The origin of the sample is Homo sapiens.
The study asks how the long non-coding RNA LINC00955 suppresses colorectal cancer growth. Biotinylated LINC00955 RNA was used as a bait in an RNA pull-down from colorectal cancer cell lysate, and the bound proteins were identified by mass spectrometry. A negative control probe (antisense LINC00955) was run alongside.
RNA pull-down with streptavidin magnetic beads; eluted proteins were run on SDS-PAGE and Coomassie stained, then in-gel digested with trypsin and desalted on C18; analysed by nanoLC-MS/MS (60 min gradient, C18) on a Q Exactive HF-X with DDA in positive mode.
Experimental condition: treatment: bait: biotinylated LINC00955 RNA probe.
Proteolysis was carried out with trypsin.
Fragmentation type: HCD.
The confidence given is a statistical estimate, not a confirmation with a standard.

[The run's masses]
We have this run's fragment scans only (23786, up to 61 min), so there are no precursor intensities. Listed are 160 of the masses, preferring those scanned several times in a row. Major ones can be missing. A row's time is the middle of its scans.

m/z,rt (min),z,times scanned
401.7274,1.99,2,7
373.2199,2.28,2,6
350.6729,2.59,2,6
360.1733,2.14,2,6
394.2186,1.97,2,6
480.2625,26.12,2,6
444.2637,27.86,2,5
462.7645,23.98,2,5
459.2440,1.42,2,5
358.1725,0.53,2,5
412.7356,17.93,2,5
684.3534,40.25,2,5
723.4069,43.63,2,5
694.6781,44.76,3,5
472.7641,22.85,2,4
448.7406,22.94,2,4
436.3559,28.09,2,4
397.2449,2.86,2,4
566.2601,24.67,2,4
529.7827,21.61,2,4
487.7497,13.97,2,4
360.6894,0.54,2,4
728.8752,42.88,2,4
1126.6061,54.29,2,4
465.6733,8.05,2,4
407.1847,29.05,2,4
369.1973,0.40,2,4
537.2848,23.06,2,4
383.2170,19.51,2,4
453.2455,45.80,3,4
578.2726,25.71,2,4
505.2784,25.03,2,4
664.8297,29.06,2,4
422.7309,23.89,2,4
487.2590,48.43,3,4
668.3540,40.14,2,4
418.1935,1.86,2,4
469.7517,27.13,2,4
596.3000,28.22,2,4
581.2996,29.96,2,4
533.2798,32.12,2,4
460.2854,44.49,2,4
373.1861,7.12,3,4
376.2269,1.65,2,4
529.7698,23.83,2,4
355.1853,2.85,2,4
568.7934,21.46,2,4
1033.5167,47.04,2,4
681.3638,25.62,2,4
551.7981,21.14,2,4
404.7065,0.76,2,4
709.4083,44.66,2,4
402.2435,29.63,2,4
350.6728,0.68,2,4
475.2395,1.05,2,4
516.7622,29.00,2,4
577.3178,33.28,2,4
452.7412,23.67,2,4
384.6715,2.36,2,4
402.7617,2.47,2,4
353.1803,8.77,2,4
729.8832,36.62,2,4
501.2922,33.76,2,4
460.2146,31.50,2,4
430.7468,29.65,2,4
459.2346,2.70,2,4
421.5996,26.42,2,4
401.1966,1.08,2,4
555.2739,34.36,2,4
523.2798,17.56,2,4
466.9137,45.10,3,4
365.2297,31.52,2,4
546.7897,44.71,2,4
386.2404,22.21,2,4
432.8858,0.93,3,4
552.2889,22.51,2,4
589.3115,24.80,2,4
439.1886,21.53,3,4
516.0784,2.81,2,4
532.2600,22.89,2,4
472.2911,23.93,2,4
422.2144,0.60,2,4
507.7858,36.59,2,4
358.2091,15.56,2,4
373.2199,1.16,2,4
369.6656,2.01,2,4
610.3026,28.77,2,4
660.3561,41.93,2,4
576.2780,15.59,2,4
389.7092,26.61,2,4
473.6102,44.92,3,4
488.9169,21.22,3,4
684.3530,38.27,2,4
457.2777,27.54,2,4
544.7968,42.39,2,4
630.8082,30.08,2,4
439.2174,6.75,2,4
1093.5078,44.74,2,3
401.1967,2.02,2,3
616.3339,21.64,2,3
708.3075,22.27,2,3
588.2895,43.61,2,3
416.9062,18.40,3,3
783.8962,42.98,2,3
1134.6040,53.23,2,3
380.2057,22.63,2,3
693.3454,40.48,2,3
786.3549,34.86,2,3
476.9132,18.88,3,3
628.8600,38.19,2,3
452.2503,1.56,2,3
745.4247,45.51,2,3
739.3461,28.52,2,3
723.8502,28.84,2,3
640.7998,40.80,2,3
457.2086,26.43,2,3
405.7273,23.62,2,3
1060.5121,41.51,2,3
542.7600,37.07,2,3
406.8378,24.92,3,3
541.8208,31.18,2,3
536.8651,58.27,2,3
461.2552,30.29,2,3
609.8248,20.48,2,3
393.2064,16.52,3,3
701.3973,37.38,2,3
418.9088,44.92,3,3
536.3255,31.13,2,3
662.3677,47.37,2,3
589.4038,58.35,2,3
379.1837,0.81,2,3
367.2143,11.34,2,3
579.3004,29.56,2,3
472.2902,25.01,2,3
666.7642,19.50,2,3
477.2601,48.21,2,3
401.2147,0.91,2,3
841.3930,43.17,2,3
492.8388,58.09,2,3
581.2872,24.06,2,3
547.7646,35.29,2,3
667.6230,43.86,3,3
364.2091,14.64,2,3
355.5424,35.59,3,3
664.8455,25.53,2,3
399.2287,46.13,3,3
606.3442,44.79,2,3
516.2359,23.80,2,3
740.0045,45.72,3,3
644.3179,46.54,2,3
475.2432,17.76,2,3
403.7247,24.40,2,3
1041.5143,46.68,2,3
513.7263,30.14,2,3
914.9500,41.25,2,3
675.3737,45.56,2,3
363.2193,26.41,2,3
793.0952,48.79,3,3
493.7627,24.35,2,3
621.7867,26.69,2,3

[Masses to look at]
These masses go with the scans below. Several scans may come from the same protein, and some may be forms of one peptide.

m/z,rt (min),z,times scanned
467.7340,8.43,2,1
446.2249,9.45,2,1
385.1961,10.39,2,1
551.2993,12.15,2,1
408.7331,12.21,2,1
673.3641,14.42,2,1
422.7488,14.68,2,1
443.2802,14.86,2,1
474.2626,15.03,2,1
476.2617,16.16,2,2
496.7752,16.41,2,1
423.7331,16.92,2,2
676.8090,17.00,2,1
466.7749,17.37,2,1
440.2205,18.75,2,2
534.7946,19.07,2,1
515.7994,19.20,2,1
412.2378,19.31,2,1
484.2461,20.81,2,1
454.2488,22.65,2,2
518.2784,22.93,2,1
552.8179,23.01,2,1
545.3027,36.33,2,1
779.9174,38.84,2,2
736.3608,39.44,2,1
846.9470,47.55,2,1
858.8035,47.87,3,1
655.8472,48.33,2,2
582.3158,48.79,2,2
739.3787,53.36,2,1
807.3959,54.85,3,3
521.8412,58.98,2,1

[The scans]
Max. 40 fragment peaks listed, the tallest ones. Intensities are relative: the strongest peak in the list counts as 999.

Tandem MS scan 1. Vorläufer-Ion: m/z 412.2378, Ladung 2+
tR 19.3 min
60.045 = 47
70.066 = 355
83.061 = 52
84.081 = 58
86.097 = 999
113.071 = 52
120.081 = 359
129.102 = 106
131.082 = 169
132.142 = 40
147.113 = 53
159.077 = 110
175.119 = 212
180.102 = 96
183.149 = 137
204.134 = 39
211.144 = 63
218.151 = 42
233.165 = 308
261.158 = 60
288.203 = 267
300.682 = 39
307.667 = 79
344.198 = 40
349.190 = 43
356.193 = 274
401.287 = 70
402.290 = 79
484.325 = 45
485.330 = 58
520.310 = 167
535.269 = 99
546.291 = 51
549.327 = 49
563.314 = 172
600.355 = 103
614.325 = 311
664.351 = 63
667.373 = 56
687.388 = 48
Suggested sequence: not identified

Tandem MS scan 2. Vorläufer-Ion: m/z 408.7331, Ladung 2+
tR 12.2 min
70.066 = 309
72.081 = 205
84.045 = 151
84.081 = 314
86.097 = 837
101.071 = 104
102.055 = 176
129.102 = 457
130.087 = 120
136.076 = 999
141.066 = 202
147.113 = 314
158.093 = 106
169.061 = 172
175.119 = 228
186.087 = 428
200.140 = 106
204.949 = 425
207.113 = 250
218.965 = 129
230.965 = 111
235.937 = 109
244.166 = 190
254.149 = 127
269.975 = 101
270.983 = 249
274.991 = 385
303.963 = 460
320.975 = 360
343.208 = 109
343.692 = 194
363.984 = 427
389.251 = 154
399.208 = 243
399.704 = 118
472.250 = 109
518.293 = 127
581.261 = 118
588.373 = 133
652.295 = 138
Suggested sequence: ANLEK[Carbamyl]AK (confidence 0.85)
Protein: Myosin-9 (MYH9, P35579)
Marked peaks:
ion	m/z
imm(L/I)	86.097
y1-H2O	129.102
b2	186.087
y1	147.113
imm(K-NH3)	84.081
imm(E)	102.055
b2-NH3	169.061
y3	389.251
imm(E-H2O)	84.045
y4	518.293
y1-NH3	130.087
a2	158.093
y2-H2O	200.140

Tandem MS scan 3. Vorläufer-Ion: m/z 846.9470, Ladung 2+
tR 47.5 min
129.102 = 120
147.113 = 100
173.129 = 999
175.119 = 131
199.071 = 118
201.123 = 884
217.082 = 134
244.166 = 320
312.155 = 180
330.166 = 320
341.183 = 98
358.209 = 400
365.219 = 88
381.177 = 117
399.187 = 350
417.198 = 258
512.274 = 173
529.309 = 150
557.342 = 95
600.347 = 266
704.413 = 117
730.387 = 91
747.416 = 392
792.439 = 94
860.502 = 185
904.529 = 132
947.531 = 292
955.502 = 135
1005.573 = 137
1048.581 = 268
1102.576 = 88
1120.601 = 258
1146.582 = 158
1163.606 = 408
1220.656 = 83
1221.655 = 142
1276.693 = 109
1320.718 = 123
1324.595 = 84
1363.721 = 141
Suggested sequence: SLESLDTSLFAK[Carbamyl]NPK (confidence 0.90)
Protein: Splicing factor 3A subunit 3 (SF3A3, Q12874)
Marked peaks:
ion	m/z
a2	173.129
b2	201.123
y10	1163.606
y3	358.209
y6	747.416
b4-H2O	399.187
b3	330.166
y2	244.166
y8	947.531
y9	1048.581
y5	600.347
b4	417.198
y7	860.502
b3-H2O	312.155
b5-H2O	512.274
y4	529.309
y12	1363.721
internal-ES	217.082
y1-H2O	129.102
internal-ES-H2O	199.071
y11	1276.693
y1	147.113
y3-NH3	341.183
y6-NH3	730.387

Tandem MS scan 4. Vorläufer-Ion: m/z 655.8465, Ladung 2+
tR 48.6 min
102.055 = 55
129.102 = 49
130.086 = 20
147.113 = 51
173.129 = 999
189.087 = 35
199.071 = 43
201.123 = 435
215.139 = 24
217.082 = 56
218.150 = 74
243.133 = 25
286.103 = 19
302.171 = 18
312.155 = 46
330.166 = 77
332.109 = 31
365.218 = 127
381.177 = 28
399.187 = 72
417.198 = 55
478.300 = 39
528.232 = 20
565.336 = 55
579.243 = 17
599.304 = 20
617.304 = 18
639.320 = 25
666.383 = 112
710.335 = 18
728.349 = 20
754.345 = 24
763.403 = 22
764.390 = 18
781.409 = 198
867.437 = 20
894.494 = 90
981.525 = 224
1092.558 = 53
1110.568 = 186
Compared with scan 3, this peptide measures about 382.20 Da lighter. The peaks in common include that scan's b2, b3, b4 and y1. Moved by the same mass: scan 3's y5 to 218.150 (y2 here), y6 to 365.218 (y3 here), y7 to 478.300 (y4 here), y8 to 565.336 (y5 here), y9 to 666.383 (y6 here).
Suggested sequence: SLESLDTSLFAK (confidence 0.99)
Protein: Splicing factor 3A subunit 3 (SF3A3, Q12874)
Marked peaks:
ion	m/z
a2	173.129
b2	201.123
y9	981.525
y7	781.409
y10	1110.568
y3	365.218
y6	666.383
y8	894.494
b3	330.166
y2	218.150
b4-H2O	399.187
internal-ES	217.082
y5	565.336
imm(E)	102.055
b4	417.198
y10-H2O	1092.558
y1	147.113
y1-H2O	129.102
b3-H2O	312.155
internal-ES-H2O	199.071
y4	478.300
internal-TS	189.087
internal-LE	243.133
internal-LE-CO	215.139
y7-H2O	763.403
y1-NH3	130.086
b7-H2O	728.349
y7-NH3	764.390
a3	302.171

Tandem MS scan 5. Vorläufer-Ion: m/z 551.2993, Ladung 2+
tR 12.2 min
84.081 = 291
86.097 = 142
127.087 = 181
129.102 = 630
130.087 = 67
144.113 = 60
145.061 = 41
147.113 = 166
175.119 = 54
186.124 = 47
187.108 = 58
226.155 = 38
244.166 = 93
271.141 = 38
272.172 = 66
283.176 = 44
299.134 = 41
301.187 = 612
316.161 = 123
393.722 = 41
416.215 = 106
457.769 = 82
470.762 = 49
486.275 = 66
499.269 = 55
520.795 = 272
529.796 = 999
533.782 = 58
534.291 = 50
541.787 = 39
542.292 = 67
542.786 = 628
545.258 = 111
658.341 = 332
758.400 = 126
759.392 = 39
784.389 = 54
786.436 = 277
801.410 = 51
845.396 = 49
Suggested sequence: SGK[Carbamyl]KLEDGPK (confidence 0.70); alternatively [Carbamyl]-SGKKLEDGPK (confidence 0.20)
Localization is not certain.
Protein: Elongation factor 1-alpha 1 (EEF1A1, P68104) (or a close relative)
Marked peaks (best match):
ion	m/z
y1-H2O	129.102
precursor-NH3 2+	542.786
y3	301.187
y6	658.341
imm(K-NH3)	84.081
y7	786.436
y1	147.113
imm(L/I)	86.097
b3	316.161
y5	545.258
y4	416.215
y2	244.166
y1-NH3	130.087
precursor-H2O 2+	542.292
y9-NH3 2+	499.269
b7-NH3	784.389
b7	801.410
y8-NH3 2+	470.762
y3-H2O	283.176
b2	145.061
y7 2+	393.722
b3-NH3	299.134
y2-H2O	226.155

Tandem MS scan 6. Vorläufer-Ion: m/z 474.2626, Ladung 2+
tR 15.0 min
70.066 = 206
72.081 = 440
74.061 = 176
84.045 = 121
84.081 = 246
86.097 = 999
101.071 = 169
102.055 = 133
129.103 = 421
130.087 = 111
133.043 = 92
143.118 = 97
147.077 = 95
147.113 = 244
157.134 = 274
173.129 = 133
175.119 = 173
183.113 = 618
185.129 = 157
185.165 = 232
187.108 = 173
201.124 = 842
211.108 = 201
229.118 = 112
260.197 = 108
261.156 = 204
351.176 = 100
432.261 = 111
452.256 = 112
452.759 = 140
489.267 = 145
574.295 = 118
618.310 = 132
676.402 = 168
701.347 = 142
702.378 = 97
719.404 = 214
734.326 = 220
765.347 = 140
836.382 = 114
Suggested sequence: EVSSLK[Carbamyl]NK (confidence 0.90)
Protein: Myosin-9 (MYH9, P35579)
Marked peaks:
ion	m/z
imm(L/I)	86.097
a2	201.124
imm(V)	72.081
y1-H2O	129.103
imm(K-NH3)	84.081
y1	147.113
y6	719.404
y2	261.156
b2-H2O	211.108
internal-VS	187.108
a1	102.055
imm(E-H2O)	84.045
b2	229.118
y1-NH3	130.087
y3	432.261
y6-NH3	702.378

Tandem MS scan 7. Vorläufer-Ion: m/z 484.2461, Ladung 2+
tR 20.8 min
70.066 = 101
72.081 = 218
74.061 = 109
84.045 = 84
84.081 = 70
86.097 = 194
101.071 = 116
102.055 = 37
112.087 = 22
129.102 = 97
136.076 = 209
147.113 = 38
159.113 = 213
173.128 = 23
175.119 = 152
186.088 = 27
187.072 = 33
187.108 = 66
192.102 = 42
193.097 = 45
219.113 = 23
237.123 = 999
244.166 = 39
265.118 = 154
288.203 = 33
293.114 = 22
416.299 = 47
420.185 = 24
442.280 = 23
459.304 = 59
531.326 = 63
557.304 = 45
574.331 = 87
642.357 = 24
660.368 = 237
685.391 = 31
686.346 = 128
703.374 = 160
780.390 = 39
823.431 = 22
Suggested sequence: TYEDLK[Carbamyl]R (confidence 0.85)
Protein: Splicing factor 3A subunit 3 (SF3A3, Q12874)
Marked peaks:
ion	m/z
a2	237.123
imm(Y)	136.076
imm(L/I)	86.097
y5	703.374
b2	265.118
y1	175.119
y5-NH3	686.346
a1	74.061
y4	574.331
imm(E-H2O)	84.045
y3	459.304
y4-NH3	557.304
imm(E)	102.055
y3-NH3	442.280
internal-YE	293.114
imm(R-NH3)	112.087

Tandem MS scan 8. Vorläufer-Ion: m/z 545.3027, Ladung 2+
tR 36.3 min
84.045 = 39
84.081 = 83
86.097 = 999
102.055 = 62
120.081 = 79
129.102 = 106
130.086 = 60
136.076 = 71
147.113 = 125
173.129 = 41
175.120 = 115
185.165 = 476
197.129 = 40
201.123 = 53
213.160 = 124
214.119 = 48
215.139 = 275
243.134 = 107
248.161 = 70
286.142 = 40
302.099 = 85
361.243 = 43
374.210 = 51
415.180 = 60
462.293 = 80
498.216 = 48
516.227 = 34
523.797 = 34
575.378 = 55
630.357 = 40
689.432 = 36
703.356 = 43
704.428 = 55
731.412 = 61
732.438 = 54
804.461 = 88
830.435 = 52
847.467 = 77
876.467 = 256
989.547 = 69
Suggested sequence: LEDGPK[Carbamyl]FLK (confidence 0.90)
Protein: Elongation factor 1-alpha 1 (EEF1A1, P68104) (or a close relative)
Marked peaks:
ion	m/z
imm(L/I)	86.097
a2	215.139
y1	147.113
b2	243.134
y1-H2O	129.102
internal-EDG	302.099
imm(K-NH3)	84.081
imm(F)	120.081
y7	847.467
imm(E)	102.055
b4	415.180
y1-NH3	130.086
y6	732.438
y7-NH3	830.435
imm(E-H2O)	84.045

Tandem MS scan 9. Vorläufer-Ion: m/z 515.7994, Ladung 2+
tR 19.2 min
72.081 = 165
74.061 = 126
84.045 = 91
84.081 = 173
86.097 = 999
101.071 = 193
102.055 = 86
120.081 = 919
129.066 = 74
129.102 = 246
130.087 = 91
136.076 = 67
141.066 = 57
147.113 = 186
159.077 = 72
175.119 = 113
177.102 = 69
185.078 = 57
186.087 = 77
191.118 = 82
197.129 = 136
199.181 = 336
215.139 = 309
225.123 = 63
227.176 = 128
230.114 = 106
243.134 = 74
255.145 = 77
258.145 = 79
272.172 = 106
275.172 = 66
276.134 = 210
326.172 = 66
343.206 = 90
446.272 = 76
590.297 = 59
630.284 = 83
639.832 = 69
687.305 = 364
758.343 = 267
Suggested sequence: ELTQIK[Carbamyl]QK (confidence 0.75)
Protein: Heterogeneous nuclear ribonucleoproteins C1/C2 (HNRNPC, P07910) (or a close relative), if the peptide is right
Marked peaks:
ion	m/z
imm(L/I)	86.097
a2	215.139
y1-H2O	129.102
imm(Q)	101.071
y1	147.113
imm(K-NH3)	84.081
imm(T)	74.061
imm(E-H2O)	84.045
y1-NH3	130.087
a1	102.055
y2-NH3	258.145
y3	446.272
b2	243.134
b3-H2O	326.172
y2	275.172
b2-H2O	225.123

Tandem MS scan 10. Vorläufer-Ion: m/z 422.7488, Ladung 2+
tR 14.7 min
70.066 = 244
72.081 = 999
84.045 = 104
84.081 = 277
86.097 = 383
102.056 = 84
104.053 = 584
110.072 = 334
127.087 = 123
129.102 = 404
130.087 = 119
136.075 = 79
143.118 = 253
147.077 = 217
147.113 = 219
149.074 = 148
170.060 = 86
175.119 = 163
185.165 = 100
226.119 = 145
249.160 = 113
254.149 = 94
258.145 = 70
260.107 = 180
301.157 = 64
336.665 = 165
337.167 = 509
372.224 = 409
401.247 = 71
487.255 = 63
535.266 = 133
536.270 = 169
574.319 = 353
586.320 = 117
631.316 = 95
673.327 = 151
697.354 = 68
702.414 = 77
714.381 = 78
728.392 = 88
Suggested sequence: VK[Carbamyl]ANLEK (confidence 0.25); alternatively [Carbamyl]-VKANLEK (confidence 0.10)
Localization is not certain.
Protein: Myosin-9 (MYH9, P35579), if the peptide is right
Marked peaks (best match):
ion	m/z
imm(V)	72.081
y1-H2O	129.102
imm(L/I)	86.097
y5	574.319
imm(K-NH3)	84.081
y1	147.113
y1-NH3	130.087
imm(E-H2O)	84.045
b2-NH3	254.149
y6-NH3	728.392
imm(E)	102.056
y2-H2O	258.145

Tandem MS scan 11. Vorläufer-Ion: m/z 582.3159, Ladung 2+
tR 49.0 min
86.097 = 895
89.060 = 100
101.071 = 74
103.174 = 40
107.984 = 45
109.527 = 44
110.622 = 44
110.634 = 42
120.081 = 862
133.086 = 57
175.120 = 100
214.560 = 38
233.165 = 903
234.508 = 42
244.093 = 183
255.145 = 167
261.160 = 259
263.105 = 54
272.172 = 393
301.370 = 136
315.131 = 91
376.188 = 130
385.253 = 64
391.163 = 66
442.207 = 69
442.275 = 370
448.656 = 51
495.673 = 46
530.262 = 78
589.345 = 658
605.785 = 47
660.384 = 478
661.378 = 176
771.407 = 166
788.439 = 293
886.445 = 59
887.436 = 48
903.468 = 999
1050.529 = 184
Suggested sequence: LFDQAFGLPR (confidence 0.99)
Protein: Heat shock protein beta-1 (HSPB1, P04792)
Marked peaks:
ion	m/z
y8	903.468
a2	233.165
imm(L/I)	86.097
imm(F)	120.081
y5	589.345
y6	660.384
y2	272.172
y4	442.275
y7	788.439
b2	261.160
y9	1050.529
internal-DQ	244.093
y2-NH3	255.145
y7-NH3	771.407
b3	376.188
y1	175.120
internal-DQA	315.131
imm(Q)	101.071
internal-FDQ	391.163
y3	385.253
y8-NH3	886.445
internal-FD	263.105

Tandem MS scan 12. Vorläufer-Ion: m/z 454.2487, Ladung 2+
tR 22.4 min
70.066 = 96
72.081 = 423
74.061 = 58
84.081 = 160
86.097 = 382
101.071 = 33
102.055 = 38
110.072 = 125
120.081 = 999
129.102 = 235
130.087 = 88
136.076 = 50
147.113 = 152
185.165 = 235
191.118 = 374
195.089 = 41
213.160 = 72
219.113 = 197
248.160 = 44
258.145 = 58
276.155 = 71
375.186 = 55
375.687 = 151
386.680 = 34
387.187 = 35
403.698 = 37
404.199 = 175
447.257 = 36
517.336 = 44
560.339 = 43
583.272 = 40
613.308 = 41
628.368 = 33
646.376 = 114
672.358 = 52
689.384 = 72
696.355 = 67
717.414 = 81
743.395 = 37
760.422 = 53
Suggested sequence: FAELK[Carbamyl]EK (confidence 0.90)
Protein: Elongation factor 1-alpha 1 (EEF1A1, P68104) (or a close relative)
Marked peaks:
ion	m/z
imm(F)	120.081
imm(L/I)	86.097
a2	191.118
y1-H2O	129.102
b2	219.113
imm(K-NH3)	84.081
y1	147.113
y1-NH3	130.087
y5	689.384
y2	276.155
y2-H2O	258.145
y6	760.422
y5-NH3	672.358
y4	560.339
imm(E)	102.055
y6-NH3	743.395
y3	447.257

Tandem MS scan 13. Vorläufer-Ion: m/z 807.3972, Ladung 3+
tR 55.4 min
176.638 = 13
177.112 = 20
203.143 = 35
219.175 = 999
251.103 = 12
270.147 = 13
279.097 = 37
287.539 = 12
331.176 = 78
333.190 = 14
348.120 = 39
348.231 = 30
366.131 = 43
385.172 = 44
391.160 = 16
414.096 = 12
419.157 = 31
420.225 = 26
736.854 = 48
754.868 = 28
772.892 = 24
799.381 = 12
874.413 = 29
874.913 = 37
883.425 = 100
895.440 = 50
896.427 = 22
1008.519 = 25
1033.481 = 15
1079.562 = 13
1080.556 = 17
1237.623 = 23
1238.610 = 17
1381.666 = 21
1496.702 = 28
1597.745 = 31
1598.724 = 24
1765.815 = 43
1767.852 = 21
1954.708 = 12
Suggested sequence: not identified

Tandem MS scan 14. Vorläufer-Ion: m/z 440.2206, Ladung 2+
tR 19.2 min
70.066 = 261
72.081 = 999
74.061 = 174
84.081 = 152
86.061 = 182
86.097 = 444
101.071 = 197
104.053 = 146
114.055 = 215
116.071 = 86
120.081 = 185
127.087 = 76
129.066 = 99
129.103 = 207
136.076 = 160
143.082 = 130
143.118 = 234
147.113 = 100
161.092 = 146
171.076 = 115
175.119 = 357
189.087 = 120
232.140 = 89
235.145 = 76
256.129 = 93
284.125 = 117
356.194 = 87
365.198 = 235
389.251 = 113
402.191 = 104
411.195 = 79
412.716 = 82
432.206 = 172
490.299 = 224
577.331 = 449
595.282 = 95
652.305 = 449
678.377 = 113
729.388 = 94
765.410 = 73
Suggested sequence: GAVGGTFDR (confidence 0.99)
Protein: Bifunctional coenzyme A synthase (COASY, Q13057)
Marked peaks:
ion	m/z
imm(V)	72.081
y6	652.305
y1	175.119
a2	101.071
imm(F)	120.081
imm(T)	74.061
b2	129.066
y5	595.282

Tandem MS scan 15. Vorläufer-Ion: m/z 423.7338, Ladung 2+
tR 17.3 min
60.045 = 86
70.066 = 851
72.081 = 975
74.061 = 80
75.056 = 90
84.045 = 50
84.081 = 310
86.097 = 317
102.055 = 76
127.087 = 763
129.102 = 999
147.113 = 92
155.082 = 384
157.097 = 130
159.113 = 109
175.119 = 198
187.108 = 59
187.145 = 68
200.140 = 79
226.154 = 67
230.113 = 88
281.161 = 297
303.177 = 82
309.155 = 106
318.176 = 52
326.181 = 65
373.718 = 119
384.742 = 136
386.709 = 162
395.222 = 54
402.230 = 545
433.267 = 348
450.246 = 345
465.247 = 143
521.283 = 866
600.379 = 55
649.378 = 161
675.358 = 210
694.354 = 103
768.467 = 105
Suggested sequence: GPK[Carbamyl]AFQR (confidence 0.60); alternatively [Carbamyl]-GPKAFQR (confidence 0.25)
Localization is not certain.
Protein: Splicing factor 3A subunit 3 (SF3A3, Q12874)
Marked peaks (best match):
ion	m/z
y4	521.283
imm(P)	70.066
a2	127.087
b2	155.082
y3	450.246
y5-NH3	675.358
y1	175.119
y6-NH3 2+	386.709
b3-NH3	309.155
y2	303.177
b3	326.181
y6 2+	395.222
imm(Q-NH3)	84.045

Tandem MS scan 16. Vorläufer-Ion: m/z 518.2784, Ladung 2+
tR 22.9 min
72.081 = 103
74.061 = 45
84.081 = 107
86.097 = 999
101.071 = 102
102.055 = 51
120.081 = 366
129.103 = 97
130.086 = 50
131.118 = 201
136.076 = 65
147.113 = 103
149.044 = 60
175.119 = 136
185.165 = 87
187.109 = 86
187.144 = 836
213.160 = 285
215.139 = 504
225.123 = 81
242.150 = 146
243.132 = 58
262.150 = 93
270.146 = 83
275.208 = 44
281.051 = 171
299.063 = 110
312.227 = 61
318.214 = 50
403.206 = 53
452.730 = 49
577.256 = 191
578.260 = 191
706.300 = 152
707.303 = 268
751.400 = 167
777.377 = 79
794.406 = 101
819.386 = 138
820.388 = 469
Suggested sequence: IQAEFEK[Carbamyl]K (confidence 0.40)
Protein: Splicing factor 3A subunit 3 (SF3A3, Q12874), if the peptide is right
Marked peaks:
ion	m/z
imm(L/I)	86.097
imm(F)	120.081
b2	242.150
imm(K-NH3)	84.081
y1	147.113
imm(Q)	101.071
y6	794.406
y1-H2O	129.103
b2-NH3	225.123
y6-NH3	777.377
imm(E)	102.055
y1-NH3	130.086
y2	318.214
y7-H2O 2+	452.730

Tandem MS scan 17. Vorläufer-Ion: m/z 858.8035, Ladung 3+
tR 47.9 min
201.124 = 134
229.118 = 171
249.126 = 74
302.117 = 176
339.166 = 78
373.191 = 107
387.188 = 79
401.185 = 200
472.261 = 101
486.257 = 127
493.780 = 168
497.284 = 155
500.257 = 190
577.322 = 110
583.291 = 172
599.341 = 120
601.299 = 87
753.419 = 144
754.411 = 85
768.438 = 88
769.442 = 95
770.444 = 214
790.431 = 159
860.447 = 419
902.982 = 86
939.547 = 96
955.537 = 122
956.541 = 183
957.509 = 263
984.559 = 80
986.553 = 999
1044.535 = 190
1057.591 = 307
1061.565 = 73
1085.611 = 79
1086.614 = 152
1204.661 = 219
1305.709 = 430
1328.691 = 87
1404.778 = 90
Suggested sequence: VETGVLK[Carbamyl]PGM[Oxidation]VVTFAPVNVTTEVK (confidence 0.80); alternatively VETGVLK[Carbamyl]P[Oxidation]GMVVTFAPVNVTTEVK (confidence 0.10)
Localization is not certain.
Protein: Elongation factor 1-alpha 1 (EEF1A1, P68104) (or a close relative)
Marked peaks (best match):
ion	m/z
y9	986.553
y12	1305.709
y10	1057.591
y11	1204.661
b7	770.444
internal-PGM[Oxidation]V	401.185
internal-PGM[Oxidation]VV	500.257
internal-PGM[Oxidation]	302.117
b2	229.118
y9 2+	493.780
y7	790.431
b7-NH3	753.419
a2	201.124
b5	486.257
b6	599.341
y5	577.322
y13	1404.778
internal-PGM[Oxidation]VVT	601.299
y17 2+	902.982
y20-H2O 2+	1085.611
b4	387.188
internal-TF	249.126

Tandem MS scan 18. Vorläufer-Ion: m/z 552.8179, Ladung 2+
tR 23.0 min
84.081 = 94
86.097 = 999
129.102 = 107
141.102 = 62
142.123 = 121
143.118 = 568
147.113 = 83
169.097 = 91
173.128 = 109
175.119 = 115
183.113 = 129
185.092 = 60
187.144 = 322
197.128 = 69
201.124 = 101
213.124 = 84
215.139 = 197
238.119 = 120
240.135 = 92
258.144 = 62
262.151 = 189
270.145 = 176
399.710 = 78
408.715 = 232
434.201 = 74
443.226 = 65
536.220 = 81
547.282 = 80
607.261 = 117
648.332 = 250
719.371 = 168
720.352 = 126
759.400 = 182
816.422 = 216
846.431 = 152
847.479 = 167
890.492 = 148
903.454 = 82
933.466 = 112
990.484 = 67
Suggested sequence: LTSDSVK[Carbamyl]LAK (confidence 0.35)
Protein: Pyruvate carboxylase, mitochondrial (PC, P11498), if the peptide is right
Marked peaks:
ion	m/z
imm(L/I)	86.097
a2	187.144
b2	215.139
y8	890.492
y1-H2O	129.102
y2-NH3	201.124
imm(K-NH3)	84.081
y1	147.113
b2-H2O	197.128

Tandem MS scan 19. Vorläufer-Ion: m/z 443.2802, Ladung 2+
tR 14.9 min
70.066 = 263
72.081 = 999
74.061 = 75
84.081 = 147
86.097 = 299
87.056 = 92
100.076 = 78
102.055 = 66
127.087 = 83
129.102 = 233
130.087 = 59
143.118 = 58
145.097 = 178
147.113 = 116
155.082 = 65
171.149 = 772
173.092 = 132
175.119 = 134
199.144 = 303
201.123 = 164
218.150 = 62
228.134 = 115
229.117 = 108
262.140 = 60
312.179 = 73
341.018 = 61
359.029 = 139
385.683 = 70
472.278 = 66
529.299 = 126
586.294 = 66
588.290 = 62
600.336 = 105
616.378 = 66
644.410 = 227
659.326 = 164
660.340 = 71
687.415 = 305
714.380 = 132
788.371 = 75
Suggested sequence: VVAGAK[Carbamyl]VAK (confidence 0.90)
Protein: Pyruvate carboxylase, mitochondrial (PC, P11498)
Marked peaks:
ion	m/z
imm(V)	72.081
a2	171.149
y7	687.415
b2	199.144
y1-H2O	129.102
y2-NH3	201.123
imm(K-NH3)	84.081
y1	147.113
internal-VAG	228.134
y6	616.378
y2	218.150
y1-NH3	130.087

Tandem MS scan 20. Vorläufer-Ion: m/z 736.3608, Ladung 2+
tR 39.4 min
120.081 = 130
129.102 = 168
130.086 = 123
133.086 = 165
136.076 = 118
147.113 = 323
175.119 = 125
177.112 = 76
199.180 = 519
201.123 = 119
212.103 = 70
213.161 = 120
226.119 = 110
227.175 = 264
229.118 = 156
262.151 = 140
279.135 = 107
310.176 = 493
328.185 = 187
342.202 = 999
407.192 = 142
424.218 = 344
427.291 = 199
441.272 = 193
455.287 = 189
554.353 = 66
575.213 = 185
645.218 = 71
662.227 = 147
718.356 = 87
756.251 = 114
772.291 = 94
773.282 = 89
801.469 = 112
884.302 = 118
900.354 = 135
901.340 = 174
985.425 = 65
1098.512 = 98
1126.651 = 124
Suggested sequence: LLDLVQQSC[Trioxidation]NYK (confidence 0.90)
Protein: NHP2-like protein 1 (SNU13, P55769)
Marked peaks:
ion	m/z
b3	342.202
a2	199.180
y2	310.176
y3	424.218
y1	147.113
b2	227.175
a4	427.291
internal-LDLV	441.272
b4	455.287
internal-DLV	328.185
y4	575.213
y7-NH3	901.340
y1-H2O	129.102
internal-LD	229.118
y3-NH3	407.192
y7-H2O	900.354
y1-NH3	130.086
internal-LV	213.161
internal-LD-CO	201.123
imm(Y)	136.076
y6-H2O	772.291
y6-NH3	773.282
y5-NH3	645.218
b5	554.353

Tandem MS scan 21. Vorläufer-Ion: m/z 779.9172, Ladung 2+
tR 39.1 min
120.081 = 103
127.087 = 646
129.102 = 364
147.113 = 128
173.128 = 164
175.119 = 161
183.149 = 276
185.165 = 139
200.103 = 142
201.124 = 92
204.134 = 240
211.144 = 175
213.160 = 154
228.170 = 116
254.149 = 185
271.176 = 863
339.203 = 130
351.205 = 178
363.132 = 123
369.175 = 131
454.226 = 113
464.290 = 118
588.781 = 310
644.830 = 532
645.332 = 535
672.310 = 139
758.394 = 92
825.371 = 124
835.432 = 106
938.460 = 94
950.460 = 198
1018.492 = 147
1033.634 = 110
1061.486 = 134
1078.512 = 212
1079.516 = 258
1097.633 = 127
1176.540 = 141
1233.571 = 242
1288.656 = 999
Suggested sequence: VK[Carbamyl]PLQDQNELFGK (confidence 0.85)
Protein: Splicing factor 3A subunit 3 (SF3A3, Q12874)
Marked peaks:
ion	m/z
y11	1288.656
b2	271.176
y11 2+ iso1	645.332
y11 2+	644.830
y1-H2O	129.102
internal-PL-CO	183.149
y9 iso1	1079.516
y2	204.134
y9	1078.512
y8	950.460
b2-NH3	254.149
y3	351.205
internal-PL	211.144
y9-NH3	1061.486
internal-PLQ	339.203
y1	147.113
y4	464.290
y7	835.432
imm(F)	120.081

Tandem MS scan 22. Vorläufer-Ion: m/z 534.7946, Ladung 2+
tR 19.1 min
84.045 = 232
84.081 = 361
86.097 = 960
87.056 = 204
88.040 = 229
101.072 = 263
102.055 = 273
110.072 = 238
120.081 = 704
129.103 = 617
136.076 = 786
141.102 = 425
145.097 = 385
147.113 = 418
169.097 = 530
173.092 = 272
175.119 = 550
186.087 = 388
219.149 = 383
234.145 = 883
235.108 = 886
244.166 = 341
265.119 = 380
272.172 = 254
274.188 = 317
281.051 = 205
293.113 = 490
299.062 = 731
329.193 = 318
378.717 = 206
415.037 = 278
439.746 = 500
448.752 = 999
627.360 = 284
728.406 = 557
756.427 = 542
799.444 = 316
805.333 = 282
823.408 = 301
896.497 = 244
Suggested sequence: TAPATGQLPGR (confidence 0.99)
Protein: Serine/threonine-protein kinase PAK 6 (PAK6, Q9NQU5)
Marked peaks:
ion	m/z
y9 2+	448.752
imm(L/I)	86.097
y7	728.406
y1	175.119
y9-H2O 2+	439.746
a2	145.097
y3	329.193
y8	799.444
y6	627.360
b2	173.092
imm(Q)	101.072
y9	896.497
imm(Q-NH3)	84.045

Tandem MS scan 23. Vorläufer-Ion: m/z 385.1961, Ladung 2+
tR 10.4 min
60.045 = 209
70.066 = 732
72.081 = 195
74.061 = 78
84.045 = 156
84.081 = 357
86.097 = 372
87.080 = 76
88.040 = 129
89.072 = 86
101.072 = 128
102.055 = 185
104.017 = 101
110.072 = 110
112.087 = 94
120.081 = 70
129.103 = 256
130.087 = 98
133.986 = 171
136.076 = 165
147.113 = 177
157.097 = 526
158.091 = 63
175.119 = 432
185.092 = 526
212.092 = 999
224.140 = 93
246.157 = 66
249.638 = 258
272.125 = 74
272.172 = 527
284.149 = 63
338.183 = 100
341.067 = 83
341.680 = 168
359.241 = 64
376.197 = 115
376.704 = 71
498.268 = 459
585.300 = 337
Suggested sequence: SPSPEPR (confidence 0.99)
Protein: Tight junction protein 2 (TJP2, Q9UDY2)
Marked peaks:
ion	m/z
imm(P)	70.066
y2	272.172
a2	157.097
b2	185.092
y4	498.268
y1	175.119
y5	585.300
y4 2+	249.638
a1	60.045
imm(E)	102.055
y6 2+	341.680
imm(E-H2O)	84.045
imm(R-NH3)	112.087
b3	272.125
y1-NH3	158.091
y5-H2O 2+	284.149

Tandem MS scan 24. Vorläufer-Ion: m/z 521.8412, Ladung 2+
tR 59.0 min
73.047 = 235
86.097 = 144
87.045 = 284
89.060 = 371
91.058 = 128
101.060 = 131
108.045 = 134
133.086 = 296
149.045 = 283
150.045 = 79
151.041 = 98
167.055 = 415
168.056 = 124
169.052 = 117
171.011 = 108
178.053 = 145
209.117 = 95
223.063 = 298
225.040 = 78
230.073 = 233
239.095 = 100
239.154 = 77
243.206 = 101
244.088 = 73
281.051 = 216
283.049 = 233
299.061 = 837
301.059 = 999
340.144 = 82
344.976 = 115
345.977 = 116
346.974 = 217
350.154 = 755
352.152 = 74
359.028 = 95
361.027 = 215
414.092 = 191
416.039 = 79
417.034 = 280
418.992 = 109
Suggested sequence: no reliable match

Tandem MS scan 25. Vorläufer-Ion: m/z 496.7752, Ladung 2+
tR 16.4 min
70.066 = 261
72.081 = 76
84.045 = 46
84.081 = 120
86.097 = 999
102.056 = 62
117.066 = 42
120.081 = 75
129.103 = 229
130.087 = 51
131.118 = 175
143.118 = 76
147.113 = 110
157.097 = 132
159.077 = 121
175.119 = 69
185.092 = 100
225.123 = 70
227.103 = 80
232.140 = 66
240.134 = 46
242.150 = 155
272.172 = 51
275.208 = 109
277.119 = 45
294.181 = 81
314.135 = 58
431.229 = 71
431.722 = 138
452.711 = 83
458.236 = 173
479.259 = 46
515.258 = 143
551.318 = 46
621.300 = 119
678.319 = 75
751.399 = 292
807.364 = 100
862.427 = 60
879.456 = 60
Suggested sequence: IQAEFEKK (confidence 0.99)
Protein: Splicing factor 3A subunit 3 (SF3A3, Q12874)
Marked peaks:
ion	m/z
imm(L/I)	86.097
y6	751.399
y1-H2O	129.103
b2	242.150
y7-NH3 2+	431.722
imm(K-NH3)	84.081
y1	147.113
y2	275.208
imm(F)	120.081
y7-H2O 2+	431.229
b2-NH3	225.123
imm(E)	102.056
y7-NH3	862.427
y7	879.456
y1-NH3	130.087
imm(E-H2O)	84.045
y4	551.318
internal-EF	277.119

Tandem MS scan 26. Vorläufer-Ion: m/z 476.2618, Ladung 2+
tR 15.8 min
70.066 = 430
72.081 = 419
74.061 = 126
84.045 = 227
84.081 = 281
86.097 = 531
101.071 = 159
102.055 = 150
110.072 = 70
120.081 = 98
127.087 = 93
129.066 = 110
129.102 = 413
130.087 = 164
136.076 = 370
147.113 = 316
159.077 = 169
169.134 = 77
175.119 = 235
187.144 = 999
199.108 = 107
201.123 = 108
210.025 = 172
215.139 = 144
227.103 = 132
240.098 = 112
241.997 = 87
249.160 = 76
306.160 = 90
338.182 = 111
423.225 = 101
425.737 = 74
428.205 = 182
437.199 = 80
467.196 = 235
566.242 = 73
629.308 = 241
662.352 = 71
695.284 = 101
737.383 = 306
Suggested sequence: TIE[Carbamidomethyl]KFEK (confidence 0.50); alternatively TIEK[Carbamidomethyl]FEK (confidence 0.05)
Localization is not certain.
Protein: Elongation factor 1-alpha 1 (EEF1A1, P68104) (or a close relative), if the peptide is right
Marked peaks (best match):
ion	m/z
a2	187.144
imm(L/I)	86.097
y1-H2O	129.102
y1	147.113
y5	737.383
imm(K-NH3)	84.081
imm(E-H2O)	84.045
y1-NH3	130.087
imm(E)	102.055
b2	215.139
a1	74.061
y3	423.225
imm(F)	120.081
y6 2+	425.737

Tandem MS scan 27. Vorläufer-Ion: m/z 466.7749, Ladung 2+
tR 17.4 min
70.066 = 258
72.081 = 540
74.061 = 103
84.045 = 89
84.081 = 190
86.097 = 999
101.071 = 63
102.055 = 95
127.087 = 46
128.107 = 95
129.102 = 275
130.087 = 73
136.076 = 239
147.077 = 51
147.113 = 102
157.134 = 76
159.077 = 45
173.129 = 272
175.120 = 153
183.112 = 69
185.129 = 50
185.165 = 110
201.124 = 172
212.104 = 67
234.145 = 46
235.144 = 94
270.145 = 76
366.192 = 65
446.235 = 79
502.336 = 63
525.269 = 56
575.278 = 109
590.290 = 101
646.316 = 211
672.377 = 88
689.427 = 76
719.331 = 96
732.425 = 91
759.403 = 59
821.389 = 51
Suggested sequence: VTTEAK[Carbamyl]LK (confidence 0.40)
Protein: Myosin-9 (MYH9, P35579), if the peptide is right
Marked peaks:
ion	m/z
imm(L/I)	86.097
imm(V)	72.081
y1-H2O	129.102
a2	173.129
imm(K-NH3)	84.081
b2	201.124
imm(T)	74.061
y1	147.113
imm(E)	102.055
y6	732.425
imm(E-H2O)	84.045
y1-NH3	130.087
b2-H2O	183.112
y4	502.336

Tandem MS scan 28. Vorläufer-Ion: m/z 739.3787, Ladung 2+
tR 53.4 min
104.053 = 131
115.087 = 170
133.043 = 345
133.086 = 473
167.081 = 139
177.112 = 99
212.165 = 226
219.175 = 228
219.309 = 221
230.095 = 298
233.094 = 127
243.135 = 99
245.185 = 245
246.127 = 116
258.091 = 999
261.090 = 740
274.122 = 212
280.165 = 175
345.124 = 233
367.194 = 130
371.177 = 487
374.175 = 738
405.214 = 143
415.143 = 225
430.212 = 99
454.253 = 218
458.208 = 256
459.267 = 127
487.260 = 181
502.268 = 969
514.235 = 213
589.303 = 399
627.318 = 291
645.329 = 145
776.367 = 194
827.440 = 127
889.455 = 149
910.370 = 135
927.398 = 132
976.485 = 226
Suggested sequence: MELLMSALSPC[Carbamidomethyl]LL (confidence 0.99)
Protein: Mediator of RNA polymerase II transcription subunit 17 (MED17, Q9NVC6)
Marked peaks:
ion	m/z
y4	502.268
b2	261.090
b3	374.175
internal-PC[Carbamidomethyl]L	371.177
y5	589.303
imm(C(cam))	133.043
internal-LSPC[Carbamidomethyl]	458.208
y2	245.185
internal-SPC[Carbamidomethyl]	345.124
b9	976.485
b7	776.367
b4	487.260
b8	889.455
y3	405.214
imm(M)	104.053
a2	233.094
a4	459.267

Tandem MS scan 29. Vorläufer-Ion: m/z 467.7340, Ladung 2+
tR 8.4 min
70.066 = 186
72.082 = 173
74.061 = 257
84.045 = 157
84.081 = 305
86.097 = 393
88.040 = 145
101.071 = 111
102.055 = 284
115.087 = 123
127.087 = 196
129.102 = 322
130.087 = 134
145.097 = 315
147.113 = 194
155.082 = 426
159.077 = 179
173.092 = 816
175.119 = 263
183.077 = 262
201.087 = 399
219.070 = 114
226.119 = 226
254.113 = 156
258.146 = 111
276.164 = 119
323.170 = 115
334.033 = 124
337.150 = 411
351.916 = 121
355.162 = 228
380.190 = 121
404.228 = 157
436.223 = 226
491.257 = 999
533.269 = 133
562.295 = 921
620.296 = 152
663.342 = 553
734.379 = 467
Suggested sequence: EAATASQTR (confidence 0.99)
Protein: Serine/threonine-protein kinase MRCK gamma (CDC42BPG, Q6DT37)
Marked peaks:
ion	m/z
y4	491.257
y5	562.295
a2	173.092
y6	663.342
y7	734.379
b2	201.087
a1	102.055
y1	175.119
b2-H2O	183.077
imm(T)	74.061
b4-H2O	355.162
internal-AS	159.077
y3	404.228
imm(E-H2O)	84.045
b3-H2O	254.113
y2	276.164
y6-H2O 2+	323.170
imm(Q)	101.071

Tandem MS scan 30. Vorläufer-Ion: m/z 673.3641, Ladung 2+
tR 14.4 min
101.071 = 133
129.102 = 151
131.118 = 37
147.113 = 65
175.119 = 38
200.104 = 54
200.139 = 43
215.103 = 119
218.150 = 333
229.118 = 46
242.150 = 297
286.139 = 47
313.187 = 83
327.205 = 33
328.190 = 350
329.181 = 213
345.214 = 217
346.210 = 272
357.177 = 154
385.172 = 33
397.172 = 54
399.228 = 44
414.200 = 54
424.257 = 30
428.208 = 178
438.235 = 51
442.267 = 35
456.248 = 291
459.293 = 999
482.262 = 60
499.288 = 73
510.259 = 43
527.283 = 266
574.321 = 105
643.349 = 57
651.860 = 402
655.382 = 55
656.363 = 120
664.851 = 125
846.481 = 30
Suggested sequence: KGANEATK[Carbamyl]TLNR (confidence 0.35)
Protein: NHP2-like protein 1 (SNU13, P55769), if the peptide is right
Marked peaks:
ion	m/z
precursor-NH3 2+	664.851
y1	175.119
y7	846.481

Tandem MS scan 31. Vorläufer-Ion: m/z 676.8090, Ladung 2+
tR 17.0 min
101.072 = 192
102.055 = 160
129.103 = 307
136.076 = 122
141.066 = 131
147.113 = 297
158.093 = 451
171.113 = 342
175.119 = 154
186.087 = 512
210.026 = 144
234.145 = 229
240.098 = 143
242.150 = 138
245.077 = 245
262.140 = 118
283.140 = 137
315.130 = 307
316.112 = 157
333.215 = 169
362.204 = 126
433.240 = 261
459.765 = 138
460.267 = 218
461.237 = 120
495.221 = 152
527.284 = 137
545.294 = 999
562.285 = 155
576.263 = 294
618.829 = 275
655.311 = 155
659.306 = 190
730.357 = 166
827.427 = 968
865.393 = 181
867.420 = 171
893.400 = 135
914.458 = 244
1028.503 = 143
Suggested sequence: NAEQYK[Carbamyl]DQADK (confidence 0.70)
Protein: Myosin-9 (MYH9, P35579), if the peptide is right
Marked peaks:
ion	m/z
b2	186.087
a2	158.093
b3	315.130
y1-H2O	129.103
y1	147.113
y5	576.263
imm(Q)	101.072
imm(E)	102.055
y7-NH3	893.400
imm(Y)	136.076
y4	461.237
y2	262.140

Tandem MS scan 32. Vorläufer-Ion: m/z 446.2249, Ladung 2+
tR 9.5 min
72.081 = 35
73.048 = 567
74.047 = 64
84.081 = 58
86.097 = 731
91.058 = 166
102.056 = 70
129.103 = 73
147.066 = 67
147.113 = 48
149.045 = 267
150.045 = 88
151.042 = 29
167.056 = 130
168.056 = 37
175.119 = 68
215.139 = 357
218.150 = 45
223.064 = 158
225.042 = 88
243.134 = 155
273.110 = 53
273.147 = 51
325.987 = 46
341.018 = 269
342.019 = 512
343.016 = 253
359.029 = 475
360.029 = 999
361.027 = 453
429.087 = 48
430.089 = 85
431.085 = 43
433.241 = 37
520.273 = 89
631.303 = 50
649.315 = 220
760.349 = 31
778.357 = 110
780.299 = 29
Suggested sequence: LEESSQAK (confidence 0.99)
Protein: Serine/threonine-protein kinase MRCK gamma (CDC42BPG, Q6DT37)
Marked peaks:
ion	m/z
imm(L/I)	86.097
a2	215.139
y6	649.315
b2	243.134
y7	778.357
y5	520.273
y1-H2O	129.103
imm(E)	102.056
imm(K-NH3)	84.081
y6-H2O	631.303
y1	147.113
y2	218.150
y4	433.241
y7-H2O	760.349

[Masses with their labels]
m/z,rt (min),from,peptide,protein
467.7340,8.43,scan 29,EAATASQTR,CDC42BPG
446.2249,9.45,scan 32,LEESSQAK,CDC42BPG
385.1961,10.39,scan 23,SPSPEPR,TJP2
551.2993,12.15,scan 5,SGK[Carbamyl]KLEDGPK (site uncertain),EEF1A1 (or a close relative)
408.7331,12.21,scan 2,ANLEK[Carbamyl]AK,MYH9
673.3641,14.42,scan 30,KGANEATK[Carbamyl]TLNR (only a guess),"SNU13, if the peptide is right"
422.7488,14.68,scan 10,VK[Carbamyl]ANLEK (only a guess),"MYH9, if the peptide is right"
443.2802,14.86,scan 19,VVAGAK[Carbamyl]VAK,PC
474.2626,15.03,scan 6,EVSSLK[Carbamyl]NK,MYH9
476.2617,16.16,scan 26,TIE[Carbamidomethyl]KFEK (uncertain),"EEF1A1 (or a close relative), if the peptide is right"
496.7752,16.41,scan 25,IQAEFEKK,SF3A3
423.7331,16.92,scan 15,GPK[Carbamyl]AFQR (site uncertain),SF3A3
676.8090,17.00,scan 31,NAEQYK[Carbamyl]DQADK (uncertain),"MYH9, if the peptide is right"
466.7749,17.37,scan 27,VTTEAK[Carbamyl]LK (only a guess),"MYH9, if the peptide is right"
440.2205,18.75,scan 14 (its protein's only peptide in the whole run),GAVGGTFDR,COASY (rests on one peptide)
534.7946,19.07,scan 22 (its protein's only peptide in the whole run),TAPATGQLPGR,PAK6 (rests on one peptide)
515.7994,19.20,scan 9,ELTQIK[Carbamyl]QK (uncertain),"HNRNPC (or a close relative), if the peptide is right"
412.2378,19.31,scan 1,no label,-
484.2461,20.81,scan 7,TYEDLK[Carbamyl]R,SF3A3
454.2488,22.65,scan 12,FAELK[Carbamyl]EK,EEF1A1 (or a close relative)
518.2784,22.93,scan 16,IQAEFEK[Carbamyl]K (only a guess),"SF3A3, if the peptide is right"
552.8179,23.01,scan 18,LTSDSVK[Carbamyl]LAK (only a guess),"PC, if the peptide is right"
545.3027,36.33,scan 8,LEDGPK[Carbamyl]FLK,EEF1A1 (or a close relative)
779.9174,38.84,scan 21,VK[Carbamyl]PLQDQNELFGK,SF3A3
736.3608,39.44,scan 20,LLDLVQQSC[Trioxidation]NYK,SNU13
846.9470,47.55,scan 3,SLESLDTSLFAK[Carbamyl]NPK,SF3A3
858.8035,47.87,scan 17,VETGVLK[Carbamyl]PGM[Oxidation]VVTFAPVNVTTEVK (site uncertain),EEF1A1 (or a close relative)
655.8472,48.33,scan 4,SLESLDTSLFAK,SF3A3
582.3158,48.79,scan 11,LFDQAFGLPR,HSPB1
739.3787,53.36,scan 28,MELLMSALSPC[Carbamidomethyl]LL,MED17
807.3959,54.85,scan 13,no label,-
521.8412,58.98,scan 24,no label,-

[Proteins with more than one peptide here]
- Scans 2 and 6: 2 peptides of Myosin-9 (MYH9, P35579). These scans cover residues 1213-1219 and 1913-1920 of its 1960 residues. Scans 10, 27 and 31 may belong here too.
- Scans 3, 4, 7, 15, 21 and 25: 6 peptides of Splicing factor 3A subunit 3 (SF3A3, Q12874). These scans cover residues 200-220, 292-306, 418-424 and 491-497 of its 501 residues. Scan 16 may belong here too.
- Scans 5, 8, 12 and 17: 4 peptides of Elongation factor 1-alpha 1 (EEF1A1, P68104). These scans cover residues 267-290, 372-378 and 383-395 of its 462 residues. Each could also come from a close relative. Scan 26 may belong here too.
- Scans 29 and 32: 2 peptides of Serine/threonine-protein kinase MRCK gamma (CDC42BPG, Q6DT37). These scans cover residues 533-541 and 579-586 of its 1551 residues.